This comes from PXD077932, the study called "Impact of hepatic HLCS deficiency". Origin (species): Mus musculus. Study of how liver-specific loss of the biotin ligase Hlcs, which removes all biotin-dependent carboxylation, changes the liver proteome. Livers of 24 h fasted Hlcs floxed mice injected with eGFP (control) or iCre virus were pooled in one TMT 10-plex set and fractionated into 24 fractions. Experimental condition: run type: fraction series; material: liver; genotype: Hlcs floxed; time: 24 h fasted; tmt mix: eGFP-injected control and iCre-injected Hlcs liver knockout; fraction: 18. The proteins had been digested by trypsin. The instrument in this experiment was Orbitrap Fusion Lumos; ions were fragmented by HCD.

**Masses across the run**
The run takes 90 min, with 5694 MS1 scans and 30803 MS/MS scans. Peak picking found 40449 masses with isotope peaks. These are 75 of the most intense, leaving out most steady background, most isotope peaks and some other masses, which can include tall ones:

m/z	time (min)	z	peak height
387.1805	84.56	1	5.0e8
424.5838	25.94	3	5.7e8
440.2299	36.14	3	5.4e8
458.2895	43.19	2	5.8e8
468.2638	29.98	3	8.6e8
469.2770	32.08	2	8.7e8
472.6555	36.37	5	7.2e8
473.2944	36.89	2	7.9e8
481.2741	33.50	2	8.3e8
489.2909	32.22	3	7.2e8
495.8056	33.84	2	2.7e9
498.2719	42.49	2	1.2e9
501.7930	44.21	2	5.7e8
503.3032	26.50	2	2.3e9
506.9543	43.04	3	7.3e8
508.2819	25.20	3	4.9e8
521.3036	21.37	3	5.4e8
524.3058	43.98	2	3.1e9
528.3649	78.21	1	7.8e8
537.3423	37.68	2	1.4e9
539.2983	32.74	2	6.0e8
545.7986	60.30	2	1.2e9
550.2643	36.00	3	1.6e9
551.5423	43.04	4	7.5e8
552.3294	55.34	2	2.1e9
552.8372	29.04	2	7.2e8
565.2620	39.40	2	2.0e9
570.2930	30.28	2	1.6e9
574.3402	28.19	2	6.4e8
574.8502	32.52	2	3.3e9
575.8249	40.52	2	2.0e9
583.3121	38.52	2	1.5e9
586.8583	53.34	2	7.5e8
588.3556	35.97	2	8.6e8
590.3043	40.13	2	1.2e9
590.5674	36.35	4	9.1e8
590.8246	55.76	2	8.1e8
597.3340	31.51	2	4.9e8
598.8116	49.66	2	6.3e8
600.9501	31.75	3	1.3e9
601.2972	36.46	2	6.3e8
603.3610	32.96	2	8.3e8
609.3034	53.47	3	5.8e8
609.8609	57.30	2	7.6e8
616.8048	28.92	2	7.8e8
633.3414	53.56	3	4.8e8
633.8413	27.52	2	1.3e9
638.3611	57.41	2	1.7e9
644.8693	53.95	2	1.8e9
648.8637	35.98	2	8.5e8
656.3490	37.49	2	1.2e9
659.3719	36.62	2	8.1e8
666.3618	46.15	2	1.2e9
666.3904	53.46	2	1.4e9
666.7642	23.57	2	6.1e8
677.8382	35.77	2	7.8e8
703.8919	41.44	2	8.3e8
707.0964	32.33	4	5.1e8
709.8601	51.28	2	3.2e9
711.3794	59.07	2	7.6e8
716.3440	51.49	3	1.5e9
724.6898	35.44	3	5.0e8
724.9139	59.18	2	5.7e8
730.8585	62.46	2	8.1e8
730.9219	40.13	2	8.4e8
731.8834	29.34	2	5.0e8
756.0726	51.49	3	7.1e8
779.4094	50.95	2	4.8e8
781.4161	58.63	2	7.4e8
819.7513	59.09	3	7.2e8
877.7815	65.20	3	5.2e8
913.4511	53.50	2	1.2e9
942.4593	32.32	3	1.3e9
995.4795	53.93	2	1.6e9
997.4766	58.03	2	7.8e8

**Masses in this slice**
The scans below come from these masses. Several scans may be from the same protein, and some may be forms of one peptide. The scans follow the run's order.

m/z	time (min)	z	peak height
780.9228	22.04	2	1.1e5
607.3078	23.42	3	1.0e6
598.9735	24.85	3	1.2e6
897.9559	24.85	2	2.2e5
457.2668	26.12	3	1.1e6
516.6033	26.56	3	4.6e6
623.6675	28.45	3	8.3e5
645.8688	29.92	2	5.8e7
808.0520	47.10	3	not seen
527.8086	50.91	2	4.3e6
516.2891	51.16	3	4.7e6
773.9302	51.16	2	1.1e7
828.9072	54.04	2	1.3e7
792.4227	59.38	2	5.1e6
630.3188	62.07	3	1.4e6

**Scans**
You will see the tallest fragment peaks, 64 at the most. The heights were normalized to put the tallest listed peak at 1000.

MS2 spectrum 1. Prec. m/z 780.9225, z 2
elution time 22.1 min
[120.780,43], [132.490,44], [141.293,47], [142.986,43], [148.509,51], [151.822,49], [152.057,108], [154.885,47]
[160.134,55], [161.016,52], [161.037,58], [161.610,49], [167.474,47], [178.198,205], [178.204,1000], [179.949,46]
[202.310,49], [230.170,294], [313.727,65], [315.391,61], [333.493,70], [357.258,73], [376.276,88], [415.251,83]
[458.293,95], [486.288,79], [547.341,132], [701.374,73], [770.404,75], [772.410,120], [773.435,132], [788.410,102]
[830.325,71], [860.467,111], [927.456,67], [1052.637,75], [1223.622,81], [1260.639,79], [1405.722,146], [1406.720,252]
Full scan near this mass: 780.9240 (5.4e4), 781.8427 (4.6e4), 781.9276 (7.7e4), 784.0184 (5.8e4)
Peptide: (+229.16)-ANATNSPEGNK(+229.16) (confidence 0.99)
Interpreted peaks: 230.170 cleaved tag, 376.276 y1, 415.251 b2, 458.293 a3, 486.288 b3, 547.341 y3, 701.374 b5, 770.404 b6-H2O, 772.410 precursor-NH3^2, 773.435 y5, 788.410 b6, 860.467 y6, 1260.639 y10

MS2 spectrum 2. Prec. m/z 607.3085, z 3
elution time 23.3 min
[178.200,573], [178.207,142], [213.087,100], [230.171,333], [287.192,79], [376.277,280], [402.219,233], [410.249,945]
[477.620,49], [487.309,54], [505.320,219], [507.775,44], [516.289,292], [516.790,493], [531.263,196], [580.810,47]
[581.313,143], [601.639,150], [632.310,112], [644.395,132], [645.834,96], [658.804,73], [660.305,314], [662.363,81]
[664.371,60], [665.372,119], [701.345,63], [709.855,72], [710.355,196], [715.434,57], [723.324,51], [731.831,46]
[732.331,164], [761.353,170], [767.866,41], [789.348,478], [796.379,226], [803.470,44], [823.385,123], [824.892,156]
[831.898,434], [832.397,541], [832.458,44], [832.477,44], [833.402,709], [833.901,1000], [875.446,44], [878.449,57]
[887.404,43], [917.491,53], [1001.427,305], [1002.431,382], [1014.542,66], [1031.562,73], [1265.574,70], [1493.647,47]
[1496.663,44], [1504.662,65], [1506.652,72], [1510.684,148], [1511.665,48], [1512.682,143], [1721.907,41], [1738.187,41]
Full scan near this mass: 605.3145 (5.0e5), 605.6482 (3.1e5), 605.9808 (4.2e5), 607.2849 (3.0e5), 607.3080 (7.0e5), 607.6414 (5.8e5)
Peptide: (+229.16)-GDEEEPDSAREK(+229.16) (confidence 0.99)
Interpreted peaks: 230.171 cleaved tag, 287.192 b1, 376.277 y1, 402.219 b2, 410.249 y5^2, 487.309 y2-H2O, 505.320 y2, 507.775 y7-NH3^2, 516.289 y7^2, 531.263 b3, 580.810 y8^2, 601.639 precursor-NH3^3, 632.310 a4, 644.395 y3-NH3, 660.305 b4, 701.345 y10-NH3^2, 709.855 y10^2, 715.434 y4-NH3, 761.353 a5, 789.348 b5, 917.491 y6-NH3, 1001.427 b7, 1002.431 b7+i, 1014.542 y7-NH3, 1031.562 y7

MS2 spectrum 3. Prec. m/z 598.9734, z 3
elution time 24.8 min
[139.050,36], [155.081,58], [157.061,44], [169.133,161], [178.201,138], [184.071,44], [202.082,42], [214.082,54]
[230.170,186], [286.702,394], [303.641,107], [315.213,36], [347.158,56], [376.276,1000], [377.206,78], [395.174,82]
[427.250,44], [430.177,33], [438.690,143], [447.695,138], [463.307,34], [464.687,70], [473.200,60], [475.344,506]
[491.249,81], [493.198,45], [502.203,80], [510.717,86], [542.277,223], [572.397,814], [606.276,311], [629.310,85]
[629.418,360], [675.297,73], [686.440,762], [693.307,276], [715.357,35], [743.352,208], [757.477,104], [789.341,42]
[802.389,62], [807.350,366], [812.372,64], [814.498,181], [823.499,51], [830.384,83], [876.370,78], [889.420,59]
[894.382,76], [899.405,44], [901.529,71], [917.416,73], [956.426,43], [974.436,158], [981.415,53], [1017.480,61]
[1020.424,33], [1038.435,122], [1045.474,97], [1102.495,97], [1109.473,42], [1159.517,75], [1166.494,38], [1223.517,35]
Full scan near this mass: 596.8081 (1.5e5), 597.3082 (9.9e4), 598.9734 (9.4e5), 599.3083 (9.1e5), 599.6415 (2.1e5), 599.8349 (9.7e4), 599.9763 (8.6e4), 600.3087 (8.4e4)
Peptide: (+229.16)-M(+15.99)NDSNSSGAGGPVK(+229.16) (confidence 0.99)
Interpreted peaks: 155.081 int(GP), 184.071 int(SN-H2O), 202.082 int(SN), 230.170 cleaved tag, 286.702 y3^2, 315.213 y4^2, 376.276 y1, 377.206 b1, 427.250 b2-CH4SO, 475.344 y2, 491.249 b2, 542.277 b3-CH4SO, 572.397 y3, 606.276 b3, 629.310 b4-CH4SO, 629.418 y4, 675.297 b4-H2O, 686.440 y5, 693.307 b4, 743.352 b5-CH4SO, 757.477 y6, 789.341 b5-H2O, 807.350 b5, 814.498 y7, 830.384 b6-CH4SO, 876.370 b6-H2O, 894.382 b6, 901.529 y8, 917.416 b7-CH4SO, 974.436 b8-CH4SO, 981.415 b7, 1020.424 b8-H2O, 1038.435 b8, 1045.474 b9-CH4SO, 1102.495 b10-CH4SO, 1109.473 b9, 1159.517 b11-CH4SO, 1166.494 b10, 1223.517 b11

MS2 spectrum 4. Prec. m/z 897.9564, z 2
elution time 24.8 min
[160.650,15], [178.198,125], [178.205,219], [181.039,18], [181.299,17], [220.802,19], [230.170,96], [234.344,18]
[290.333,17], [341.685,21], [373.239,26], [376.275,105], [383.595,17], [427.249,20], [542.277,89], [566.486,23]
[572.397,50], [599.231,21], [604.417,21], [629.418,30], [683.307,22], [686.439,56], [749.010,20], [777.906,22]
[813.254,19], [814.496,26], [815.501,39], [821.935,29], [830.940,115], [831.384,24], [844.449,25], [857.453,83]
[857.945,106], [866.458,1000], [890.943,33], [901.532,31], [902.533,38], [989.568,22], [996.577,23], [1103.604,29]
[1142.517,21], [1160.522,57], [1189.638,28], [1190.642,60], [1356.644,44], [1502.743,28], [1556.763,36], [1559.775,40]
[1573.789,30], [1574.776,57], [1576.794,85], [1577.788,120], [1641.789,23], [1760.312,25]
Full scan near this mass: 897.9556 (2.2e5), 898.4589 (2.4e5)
The same neutral mass as scan 3, in a different charge state and at about the same time. Shared peaks include that scan's y1, y3, y4, y5, y7 and y8.
Peptide: (+229.16)-M(+15.99)NDSNSSGAGGPVK(+229.16) (confidence 0.90)
Interpreted peaks: 230.170 cleaved tag, 376.275 y1, 427.249 b2-CH4SO, 542.277 b3-CH4SO, 572.397 y3, 629.418 y4, 686.439 y5, 814.496 y7, 901.532 y8, 1189.638 y11

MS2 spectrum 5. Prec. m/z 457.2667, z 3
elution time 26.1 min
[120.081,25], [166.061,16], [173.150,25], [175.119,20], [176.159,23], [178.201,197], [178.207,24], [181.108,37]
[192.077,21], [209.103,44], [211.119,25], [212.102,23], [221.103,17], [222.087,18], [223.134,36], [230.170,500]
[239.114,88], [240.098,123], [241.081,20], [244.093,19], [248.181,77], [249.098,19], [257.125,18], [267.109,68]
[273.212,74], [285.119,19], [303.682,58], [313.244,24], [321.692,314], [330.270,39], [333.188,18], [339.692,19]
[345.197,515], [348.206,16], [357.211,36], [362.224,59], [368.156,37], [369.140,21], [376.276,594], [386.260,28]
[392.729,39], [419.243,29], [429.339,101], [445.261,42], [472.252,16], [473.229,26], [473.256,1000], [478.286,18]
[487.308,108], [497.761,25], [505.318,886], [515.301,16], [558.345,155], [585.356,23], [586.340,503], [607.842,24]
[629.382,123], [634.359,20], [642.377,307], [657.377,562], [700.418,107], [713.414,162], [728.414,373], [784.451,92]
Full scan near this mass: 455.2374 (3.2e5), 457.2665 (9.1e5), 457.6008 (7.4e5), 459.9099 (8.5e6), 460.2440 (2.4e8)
Peptide: (+229.16)-N(+0.98)QIAAHEK(+229.16) (confidence 0.99)
Interpreted peaks: 181.108 int(AH-CO), 209.103 int(AH), 230.170 cleaved tag, 239.114 int(HE-CO), 249.098 int(HE-H2O), 267.109 int(HE), 321.692 y3^2, 345.197 b1, 348.206 y4-H2O^2, 357.211 y4^2, 376.276 y1, 392.729 y5^2, 445.261 a2, 473.256 b2, 487.308 y2-H2O, 497.761 b7^2, 505.318 y2, 558.345 a3, 586.340 b3, 629.382 a4, 642.377 y3, 657.377 b4, 700.418 a5, 713.414 y4, 728.414 b5, 784.451 y5

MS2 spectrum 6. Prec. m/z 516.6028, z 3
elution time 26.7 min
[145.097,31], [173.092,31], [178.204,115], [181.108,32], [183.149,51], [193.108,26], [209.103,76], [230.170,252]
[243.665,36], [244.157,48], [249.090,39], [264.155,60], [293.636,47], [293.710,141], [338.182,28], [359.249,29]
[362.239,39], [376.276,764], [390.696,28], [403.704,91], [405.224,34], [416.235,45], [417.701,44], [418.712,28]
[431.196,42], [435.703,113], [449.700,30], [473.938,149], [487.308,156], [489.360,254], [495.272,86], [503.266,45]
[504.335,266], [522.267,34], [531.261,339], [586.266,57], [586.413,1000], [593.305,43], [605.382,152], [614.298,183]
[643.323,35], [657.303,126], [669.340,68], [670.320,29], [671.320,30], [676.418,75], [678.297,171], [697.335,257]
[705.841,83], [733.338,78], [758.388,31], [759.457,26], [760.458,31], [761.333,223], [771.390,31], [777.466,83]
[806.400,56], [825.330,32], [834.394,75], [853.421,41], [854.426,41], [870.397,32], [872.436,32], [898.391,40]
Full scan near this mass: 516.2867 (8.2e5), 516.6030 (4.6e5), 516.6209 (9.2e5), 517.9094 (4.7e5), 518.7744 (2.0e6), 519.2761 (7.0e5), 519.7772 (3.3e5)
Peptide: (+229.16)-GEDM(+15.99)M(+15.99)HPLK(+229.16) (confidence 0.99)
Interpreted peaks: 230.170 cleaved tag, 293.710 y3^2, 359.249 y1-NH3, 362.239 y4^2, 376.276 y1, 416.235 b2, 489.360 y2, 495.272 precursor-CH4SO^3, 503.266 a3, 531.261 b3, 586.413 y3, 614.298 b4-CH4SO, 678.297 b4, 761.333 b5-CH4SO, 825.330 b5, 898.391 b6-CH4SO

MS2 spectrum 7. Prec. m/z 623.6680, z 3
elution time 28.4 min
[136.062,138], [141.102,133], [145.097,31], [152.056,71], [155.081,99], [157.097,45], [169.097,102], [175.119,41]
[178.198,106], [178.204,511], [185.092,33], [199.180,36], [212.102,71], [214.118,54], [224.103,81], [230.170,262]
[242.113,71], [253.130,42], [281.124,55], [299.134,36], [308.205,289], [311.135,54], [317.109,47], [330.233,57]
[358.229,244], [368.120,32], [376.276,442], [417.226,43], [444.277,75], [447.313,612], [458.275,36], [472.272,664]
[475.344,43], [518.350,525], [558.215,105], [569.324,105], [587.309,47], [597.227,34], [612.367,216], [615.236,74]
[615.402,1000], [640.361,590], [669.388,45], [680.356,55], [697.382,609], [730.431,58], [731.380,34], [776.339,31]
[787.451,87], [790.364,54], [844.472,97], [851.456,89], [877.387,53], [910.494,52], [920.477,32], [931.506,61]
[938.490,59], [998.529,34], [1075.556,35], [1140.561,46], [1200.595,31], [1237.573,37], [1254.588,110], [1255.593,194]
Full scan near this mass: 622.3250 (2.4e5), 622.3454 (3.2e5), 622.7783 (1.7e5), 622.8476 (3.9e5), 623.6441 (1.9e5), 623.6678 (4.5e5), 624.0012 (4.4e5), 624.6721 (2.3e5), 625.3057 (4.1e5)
Peptide: (+229.16)-QNPAGPGSSGGDPAAK(+229.16) (confidence 0.99)
Interpreted peaks: 141.102 int(PA-CO), 155.081 int(GP), 169.097 int(PA), 212.102 int(NP), 224.103 int(PGS-H2O), 230.170 cleaved tag, 242.113 int(PGS), 299.134 int(GPGS), 308.205 y4^2, 317.109 int(SGGD), 330.233 a1, 358.229 b1, 376.276 y1, 444.277 a2, 447.313 y2, 472.272 b2, 518.350 y3, 569.324 b3, 612.367 a4, 615.402 y4, 640.361 b4, 669.388 a5, 680.356 b5-NH3, 697.382 b5, 730.431 y5, 787.451 y6, 844.472 y7, 851.456 b7, 910.494 a8, 920.477 b8-H2O, 931.506 y8, 938.490 b8, 1075.556 y10, 1237.573 b12-NH3, 1254.588 b12

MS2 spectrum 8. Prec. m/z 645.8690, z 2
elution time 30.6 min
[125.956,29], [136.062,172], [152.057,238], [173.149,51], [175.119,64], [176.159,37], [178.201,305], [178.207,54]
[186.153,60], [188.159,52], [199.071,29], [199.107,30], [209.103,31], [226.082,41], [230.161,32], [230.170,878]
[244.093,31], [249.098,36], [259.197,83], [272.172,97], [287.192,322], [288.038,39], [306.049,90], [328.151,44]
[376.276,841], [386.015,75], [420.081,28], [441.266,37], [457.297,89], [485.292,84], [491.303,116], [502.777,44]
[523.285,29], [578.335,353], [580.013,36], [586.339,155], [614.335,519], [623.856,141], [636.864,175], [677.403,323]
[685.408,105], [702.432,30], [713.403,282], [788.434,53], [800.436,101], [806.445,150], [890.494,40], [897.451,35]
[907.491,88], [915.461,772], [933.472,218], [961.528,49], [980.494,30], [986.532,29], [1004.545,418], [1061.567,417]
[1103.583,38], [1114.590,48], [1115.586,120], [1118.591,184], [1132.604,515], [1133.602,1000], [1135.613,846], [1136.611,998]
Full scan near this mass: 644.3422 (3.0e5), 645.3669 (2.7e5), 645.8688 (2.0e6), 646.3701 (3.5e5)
Peptide: (+229.16)-GPTEVSDK(+229.16) (confidence 0.99)
Interpreted peaks: 230.170 cleaved tag, 259.197 a1, 287.192 b1, 328.151 int(PTE), 376.276 y1, 457.297 a3, 485.292 b3, 491.303 y2, 502.777 y7^2, 578.335 y3, 586.339 a4, 614.335 b4, 636.864 precursor-H2O^2, 677.403 y4, 685.408 a5, 713.403 b5, 788.434 y5-H2O, 800.436 b6, 806.445 y5, 897.451 b7-H2O, 907.491 y6, 915.461 b7, 986.532 y7-H2O, 1004.545 y7

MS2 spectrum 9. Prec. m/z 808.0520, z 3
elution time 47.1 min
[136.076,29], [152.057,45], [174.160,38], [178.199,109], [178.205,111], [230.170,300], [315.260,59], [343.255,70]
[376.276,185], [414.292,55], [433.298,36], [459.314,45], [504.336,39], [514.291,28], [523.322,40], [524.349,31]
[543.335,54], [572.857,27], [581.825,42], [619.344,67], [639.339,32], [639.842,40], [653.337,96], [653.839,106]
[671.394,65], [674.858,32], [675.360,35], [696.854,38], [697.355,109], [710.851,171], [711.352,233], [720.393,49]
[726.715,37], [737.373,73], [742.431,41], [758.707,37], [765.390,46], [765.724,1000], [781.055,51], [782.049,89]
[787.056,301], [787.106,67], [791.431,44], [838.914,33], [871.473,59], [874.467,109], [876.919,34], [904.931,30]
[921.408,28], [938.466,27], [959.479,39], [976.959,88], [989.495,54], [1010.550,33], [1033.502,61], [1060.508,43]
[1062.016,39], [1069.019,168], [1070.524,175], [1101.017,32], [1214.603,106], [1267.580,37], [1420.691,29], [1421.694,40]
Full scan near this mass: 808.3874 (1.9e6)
Peptide: (+229.16)-LAEQAERYDDM(+15.99)ATC(+57.02)M(+15.99)K(+229.16) (confidence 0.99)
Interpreted peaks: 136.076 imm Y, 230.170 cleaved tag, 315.260 a1, 343.255 b1, 376.276 y1, 414.292 b2, 459.314 y2-CH4SO, 514.291 b7^2, 543.335 b3, 619.344 y3-CH4SO, 653.337 b9^2, 653.839 b9^2+i, 671.394 b4, 710.851 b10^2, 711.352 b10^2+i, 720.393 y4-CH4SO, 742.431 b5, 791.431 y5-CH4SO, 871.473 b6, 938.466 y6-CH4SO, 1010.550 b7-NH3, 1420.691 b10, 1421.694 b10+i

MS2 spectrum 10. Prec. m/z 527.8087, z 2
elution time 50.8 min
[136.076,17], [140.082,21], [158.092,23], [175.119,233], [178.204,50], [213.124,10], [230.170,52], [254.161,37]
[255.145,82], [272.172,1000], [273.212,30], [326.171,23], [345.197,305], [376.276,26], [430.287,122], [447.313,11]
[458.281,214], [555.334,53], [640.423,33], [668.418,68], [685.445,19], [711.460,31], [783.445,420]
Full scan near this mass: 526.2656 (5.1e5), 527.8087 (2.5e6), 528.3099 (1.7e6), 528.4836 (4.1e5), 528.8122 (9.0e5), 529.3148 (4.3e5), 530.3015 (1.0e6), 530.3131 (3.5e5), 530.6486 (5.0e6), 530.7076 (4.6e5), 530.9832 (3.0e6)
Peptide: (+229.16)-DLPLDPR (confidence 0.99)
Interpreted peaks: 158.092 y1-NH3, 175.119 y1, 230.170 cleaved tag, 254.161 y2-H2O, 255.145 y2-NH3, 272.172 y2, 326.171 int(PLD), 345.197 b1, 430.287 a2, 458.281 b2, 555.334 b3, 640.423 a4, 668.418 b4, 783.445 b5

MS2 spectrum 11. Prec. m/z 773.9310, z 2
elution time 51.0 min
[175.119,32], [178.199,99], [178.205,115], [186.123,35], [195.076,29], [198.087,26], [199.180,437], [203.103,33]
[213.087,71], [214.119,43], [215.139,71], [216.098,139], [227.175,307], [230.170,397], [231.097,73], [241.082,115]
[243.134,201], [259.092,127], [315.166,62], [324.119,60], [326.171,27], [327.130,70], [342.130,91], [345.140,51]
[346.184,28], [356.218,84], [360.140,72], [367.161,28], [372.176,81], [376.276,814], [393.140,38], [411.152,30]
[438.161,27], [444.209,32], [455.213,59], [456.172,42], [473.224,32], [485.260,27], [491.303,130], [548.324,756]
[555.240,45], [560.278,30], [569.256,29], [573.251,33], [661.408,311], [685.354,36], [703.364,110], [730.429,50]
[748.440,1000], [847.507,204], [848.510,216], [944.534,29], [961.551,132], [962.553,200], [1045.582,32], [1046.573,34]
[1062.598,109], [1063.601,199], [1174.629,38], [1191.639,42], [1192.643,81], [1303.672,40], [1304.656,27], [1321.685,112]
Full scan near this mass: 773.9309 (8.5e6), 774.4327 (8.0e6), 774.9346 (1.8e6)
Peptide: ILEETNVSLGDK(+229.16) (confidence 0.99)
Interpreted peaks: 186.123 int(NV-CO), 198.087 int(TN-H2O), 199.180 a2, 203.103 int(ET-CO), 213.087 int(ET-H2O), 214.119 int(NV), 215.139 int(LE-CO), 216.098 int(TN), 227.175 b2, 230.170 cleaved tag, 231.097 int(ET), 241.082 int(EE-H2O), 243.134 int(LE), 259.092 int(EE), 315.166 int(TNV), 327.130 int(ETN-H2O), 342.130 int(EET-H2O), 345.140 int(ETN), 356.218 b3, 360.140 int(EET), 372.176 int(LEE), 376.276 y1, 444.209 int(ETNV), 473.224 int(LEET), 485.260 b4, 491.303 y2, 548.324 y3, 661.408 y4, 730.429 y5-H2O, 748.440 y5, 847.507 y6, 848.510 y6+i, 961.551 y7, 1045.582 y8-NH3, 1062.598 y8, 1191.639 y9

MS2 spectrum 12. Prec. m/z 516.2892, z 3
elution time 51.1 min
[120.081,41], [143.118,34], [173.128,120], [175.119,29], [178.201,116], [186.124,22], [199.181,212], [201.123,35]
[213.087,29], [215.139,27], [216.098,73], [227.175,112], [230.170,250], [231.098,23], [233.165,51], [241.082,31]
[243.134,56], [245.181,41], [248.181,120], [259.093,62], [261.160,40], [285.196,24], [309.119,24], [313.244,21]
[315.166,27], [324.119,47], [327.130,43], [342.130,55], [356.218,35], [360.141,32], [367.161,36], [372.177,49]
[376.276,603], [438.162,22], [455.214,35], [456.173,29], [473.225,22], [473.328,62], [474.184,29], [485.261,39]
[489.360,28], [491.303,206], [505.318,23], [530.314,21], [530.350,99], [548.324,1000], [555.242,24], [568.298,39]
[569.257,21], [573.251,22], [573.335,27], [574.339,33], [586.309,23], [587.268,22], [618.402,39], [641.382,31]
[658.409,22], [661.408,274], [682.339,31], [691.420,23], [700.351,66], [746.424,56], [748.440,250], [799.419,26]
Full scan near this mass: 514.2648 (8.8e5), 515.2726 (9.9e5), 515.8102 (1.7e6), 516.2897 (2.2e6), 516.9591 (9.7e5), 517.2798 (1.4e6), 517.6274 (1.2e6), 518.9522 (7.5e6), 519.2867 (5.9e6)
Same neutral mass as scan 11, in a different charge state and at about the same time. The peaks in common include that scan's b2, b3, b4, y1, y2, y3, y4 and y5.
Peptide: ILEETNVSLGDK(+229.16) (confidence 0.99)
Interpreted peaks: 173.128 int(SL-CO), 199.181 a2, 201.123 int(SL), 213.087 int(ET-H2O), 215.139 int(LE-CO), 216.098 int(TN), 227.175 b2, 230.170 cleaved tag, 231.098 int(ET), 241.082 int(EE-H2O), 243.134 int(LE), 259.093 int(EE), 315.166 int(TNV), 342.130 int(EET-H2O), 356.218 b3, 360.141 int(EET), 372.177 int(LEE), 376.276 y1, 473.225 int(LEET), 474.184 int(EETN), 485.261 b4, 491.303 y2, 530.314 y3-H2O, 548.324 y3, 568.298 b5-H2O, 586.309 b5, 661.408 y4, 682.339 b6-H2O, 700.351 b6, 748.440 y5, 799.419 b7

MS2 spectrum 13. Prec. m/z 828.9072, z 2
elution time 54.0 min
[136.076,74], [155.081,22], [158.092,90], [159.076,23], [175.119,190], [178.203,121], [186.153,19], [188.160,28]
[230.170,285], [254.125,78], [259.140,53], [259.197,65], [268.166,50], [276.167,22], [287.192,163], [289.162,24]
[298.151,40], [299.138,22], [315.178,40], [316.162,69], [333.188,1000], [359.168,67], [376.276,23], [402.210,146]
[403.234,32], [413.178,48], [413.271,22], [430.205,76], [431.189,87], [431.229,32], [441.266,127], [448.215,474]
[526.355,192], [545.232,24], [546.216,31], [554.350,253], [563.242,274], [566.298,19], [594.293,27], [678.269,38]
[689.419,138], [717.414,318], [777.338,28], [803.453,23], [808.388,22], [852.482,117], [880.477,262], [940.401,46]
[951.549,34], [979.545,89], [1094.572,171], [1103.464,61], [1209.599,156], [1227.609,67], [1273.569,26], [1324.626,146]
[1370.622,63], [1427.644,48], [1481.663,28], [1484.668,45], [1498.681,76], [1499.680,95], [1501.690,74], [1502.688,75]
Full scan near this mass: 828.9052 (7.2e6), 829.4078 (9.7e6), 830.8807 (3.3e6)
Peptide: (+229.16)-GPGLYYVDDN(+0.98)GTR (confidence 0.99)
Interpreted peaks: 136.076 imm Y, 155.081 int(PG), 158.092 y1-NH3, 159.076 int(GT), 175.119 y1, 230.170 cleaved tag, 259.140 y2-NH3, 259.197 a1, 268.166 int(PGL), 276.167 y2, 287.192 b1, 315.178 y3-H2O, 316.162 y3-NH3, 333.188 y3, 413.271 a3, 430.205 y4-H2O, 431.189 y4-NH3, 431.229 int(PGLY), 441.266 b3, 448.215 y4, 526.355 a4, 545.232 y5-H2O, 546.216 y5-NH3, 554.350 b4, 563.242 y5, 594.293 int(PGLYY), 678.269 y6, 689.419 a5, 717.414 b5, 777.338 y7, 852.482 a6, 880.477 b6, 940.401 y8, 951.549 a7, 979.545 b7, 1094.572 b8, 1103.464 y9, 1209.599 b9, 1273.569 y11, 1324.626 b10, 1370.622 y12

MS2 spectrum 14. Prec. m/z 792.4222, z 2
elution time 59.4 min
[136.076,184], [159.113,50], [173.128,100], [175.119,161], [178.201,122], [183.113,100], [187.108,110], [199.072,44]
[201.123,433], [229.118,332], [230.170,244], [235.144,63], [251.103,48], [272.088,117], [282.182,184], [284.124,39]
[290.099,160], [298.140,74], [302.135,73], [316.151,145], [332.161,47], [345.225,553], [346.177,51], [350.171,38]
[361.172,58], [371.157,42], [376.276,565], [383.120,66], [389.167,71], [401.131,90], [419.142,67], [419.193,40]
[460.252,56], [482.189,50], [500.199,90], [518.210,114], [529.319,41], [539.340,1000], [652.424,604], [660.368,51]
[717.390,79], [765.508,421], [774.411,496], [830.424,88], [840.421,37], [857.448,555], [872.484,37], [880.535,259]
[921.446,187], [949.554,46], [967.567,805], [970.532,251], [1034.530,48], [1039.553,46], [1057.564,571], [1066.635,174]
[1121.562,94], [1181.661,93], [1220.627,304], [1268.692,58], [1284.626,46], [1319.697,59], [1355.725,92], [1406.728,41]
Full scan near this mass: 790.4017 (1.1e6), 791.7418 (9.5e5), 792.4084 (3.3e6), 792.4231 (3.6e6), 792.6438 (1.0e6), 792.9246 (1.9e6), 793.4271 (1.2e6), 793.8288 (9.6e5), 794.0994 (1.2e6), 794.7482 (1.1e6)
Peptide: VESSDVSDLLYK(+229.16) (confidence 0.99)
Interpreted peaks: 136.076 imm Y, 159.113 int(VS-CO), 187.108 int(VS), 201.123 a2, 229.118 b2, 230.170 cleaved tag, 272.088 int(SSD-H2O), 284.124 int(SDV-H2O), 290.099 int(SSD), 298.140 b3-H2O, 302.135 int(SDV), 316.151 b3, 376.276 y1, 389.167 int(SSDV), 419.142 int(ESSD), 500.199 b5-H2O, 518.210 b5, 539.340 y2, 652.424 y3, 765.508 y4, 880.535 y5, 949.554 y6-H2O, 967.567 y6, 1066.635 y7, 1181.661 y8, 1268.692 y9, 1355.725 y10

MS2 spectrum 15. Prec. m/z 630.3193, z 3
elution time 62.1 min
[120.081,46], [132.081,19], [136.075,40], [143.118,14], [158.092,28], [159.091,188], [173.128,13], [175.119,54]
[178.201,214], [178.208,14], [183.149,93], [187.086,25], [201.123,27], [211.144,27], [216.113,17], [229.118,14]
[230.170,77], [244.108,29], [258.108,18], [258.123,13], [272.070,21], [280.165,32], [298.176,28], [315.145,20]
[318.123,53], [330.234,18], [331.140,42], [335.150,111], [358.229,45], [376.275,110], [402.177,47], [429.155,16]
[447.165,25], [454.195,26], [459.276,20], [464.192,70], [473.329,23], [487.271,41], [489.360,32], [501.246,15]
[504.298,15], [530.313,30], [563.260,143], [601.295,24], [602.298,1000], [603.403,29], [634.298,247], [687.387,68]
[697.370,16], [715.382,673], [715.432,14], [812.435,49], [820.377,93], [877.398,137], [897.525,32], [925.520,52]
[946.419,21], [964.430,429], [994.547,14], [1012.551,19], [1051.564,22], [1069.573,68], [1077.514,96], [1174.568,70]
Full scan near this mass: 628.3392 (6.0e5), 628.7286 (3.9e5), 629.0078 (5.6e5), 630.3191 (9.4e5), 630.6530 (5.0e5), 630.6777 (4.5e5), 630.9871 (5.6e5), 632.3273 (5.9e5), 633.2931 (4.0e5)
Peptide: (+229.16)-QEDIPISGWAVEC(+57.02)R (confidence 0.99)
Interpreted peaks: 158.092 y1-NH3, 159.091 imm W, 173.128 int(IS-CO), 175.119 y1, 183.149 int(IP-CO), 201.123 int(IS), 211.144 int(IP), 216.113 int(GW-CO), 229.118 int(DI), 230.170 cleaved tag, 244.108 int(GW), 258.123 int(WA), 280.165 int(PIS-H2O), 298.176 int(PIS), 315.145 int(GWA), 318.123 y2-NH3, 330.234 a1, 331.140 int(SGW), 335.150 y2, 358.229 b1, 402.177 y6-NH3^2, 447.165 y3-NH3, 459.276 a2, 464.192 y3, 487.271 b2, 563.260 y4, 602.298 b3, 634.298 y5, 687.387 a4, 697.370 b4-H2O, 715.382 b4, 812.435 b5, 820.377 y6, 877.398 y7, 897.525 a6, 925.520 b6, 946.419 y8-H2O, 964.430 y8, 994.547 b7-H2O, 1012.551 b7, 1051.564 b8-H2O, 1069.573 b8, 1077.514 y9, 1174.568 y10

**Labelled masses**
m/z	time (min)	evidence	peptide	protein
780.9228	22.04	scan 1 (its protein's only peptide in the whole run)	(+229.16)-ANATNSPEGNK(+229.16)	Znf800 (rests on one peptide)
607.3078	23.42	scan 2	(+229.16)-GDEEEPDSAREK(+229.16)	Pawr
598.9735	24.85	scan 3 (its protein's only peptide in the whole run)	(+229.16)-M(+15.99)NDSNSSGAGGPVK(+229.16)	Rab8b (rests on one peptide)
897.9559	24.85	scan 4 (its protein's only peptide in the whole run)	(+229.16)-M(+15.99)NDSNSSGAGGPVK(+229.16)	Rab8b (rests on one peptide)
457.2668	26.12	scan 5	(+229.16)-N(+0.98)QIAAHEK(+229.16)	Mia3
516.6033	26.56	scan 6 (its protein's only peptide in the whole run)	(+229.16)-GEDM(+15.99)M(+15.99)HPLK(+229.16)	Dnaja2 (rests on one peptide)
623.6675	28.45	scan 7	(+229.16)-QNPAGPGSSGGDPAAK(+229.16)	Pawr
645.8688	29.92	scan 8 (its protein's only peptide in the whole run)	(+229.16)-GPTEVSDK(+229.16)	UPF0729 protein C18orf32 homolog (Q91WE4) (rests on one peptide)
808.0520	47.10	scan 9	(+229.16)-LAEQAERYDDM(+15.99)ATC(+57.02)M(+15.99)K(+229.16)	Ywhaq
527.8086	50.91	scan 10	(+229.16)-DLPLDPR	Mia3
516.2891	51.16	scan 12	ILEETNVSLGDK(+229.16)	Mia3
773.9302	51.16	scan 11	ILEETNVSLGDK(+229.16)	Mia3
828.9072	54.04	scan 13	(+229.16)-GPGLYYVDDN(+0.98)GTR	Psmb8
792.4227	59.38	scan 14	VESSDVSDLLYK(+229.16)	Psmb8
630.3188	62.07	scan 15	(+229.16)-QEDIPISGWAVEC(+57.02)R	Pcca

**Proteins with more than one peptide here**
- Scans 2 and 7: 2 peptides of PRKC apoptosis WT1 regulator protein (Pawr, Q925B0). These scans cover residues 31-46 and 118-129 of its 333 residues.
- Scans 5, 10, 11 and 12: 3 peptides of Transport and Golgi organization protein 1 homolog (Mia3, Q8BI84). These scans cover residues 1298-1309, 1616-1623 and 1849-1855 of its 1930 residues.
- Scans 13 and 14: 2 peptides of Proteasome subunit beta type-8 (Psmb8, P28063). These scans cover residues 180-192 and 259-270 of its 276 residues.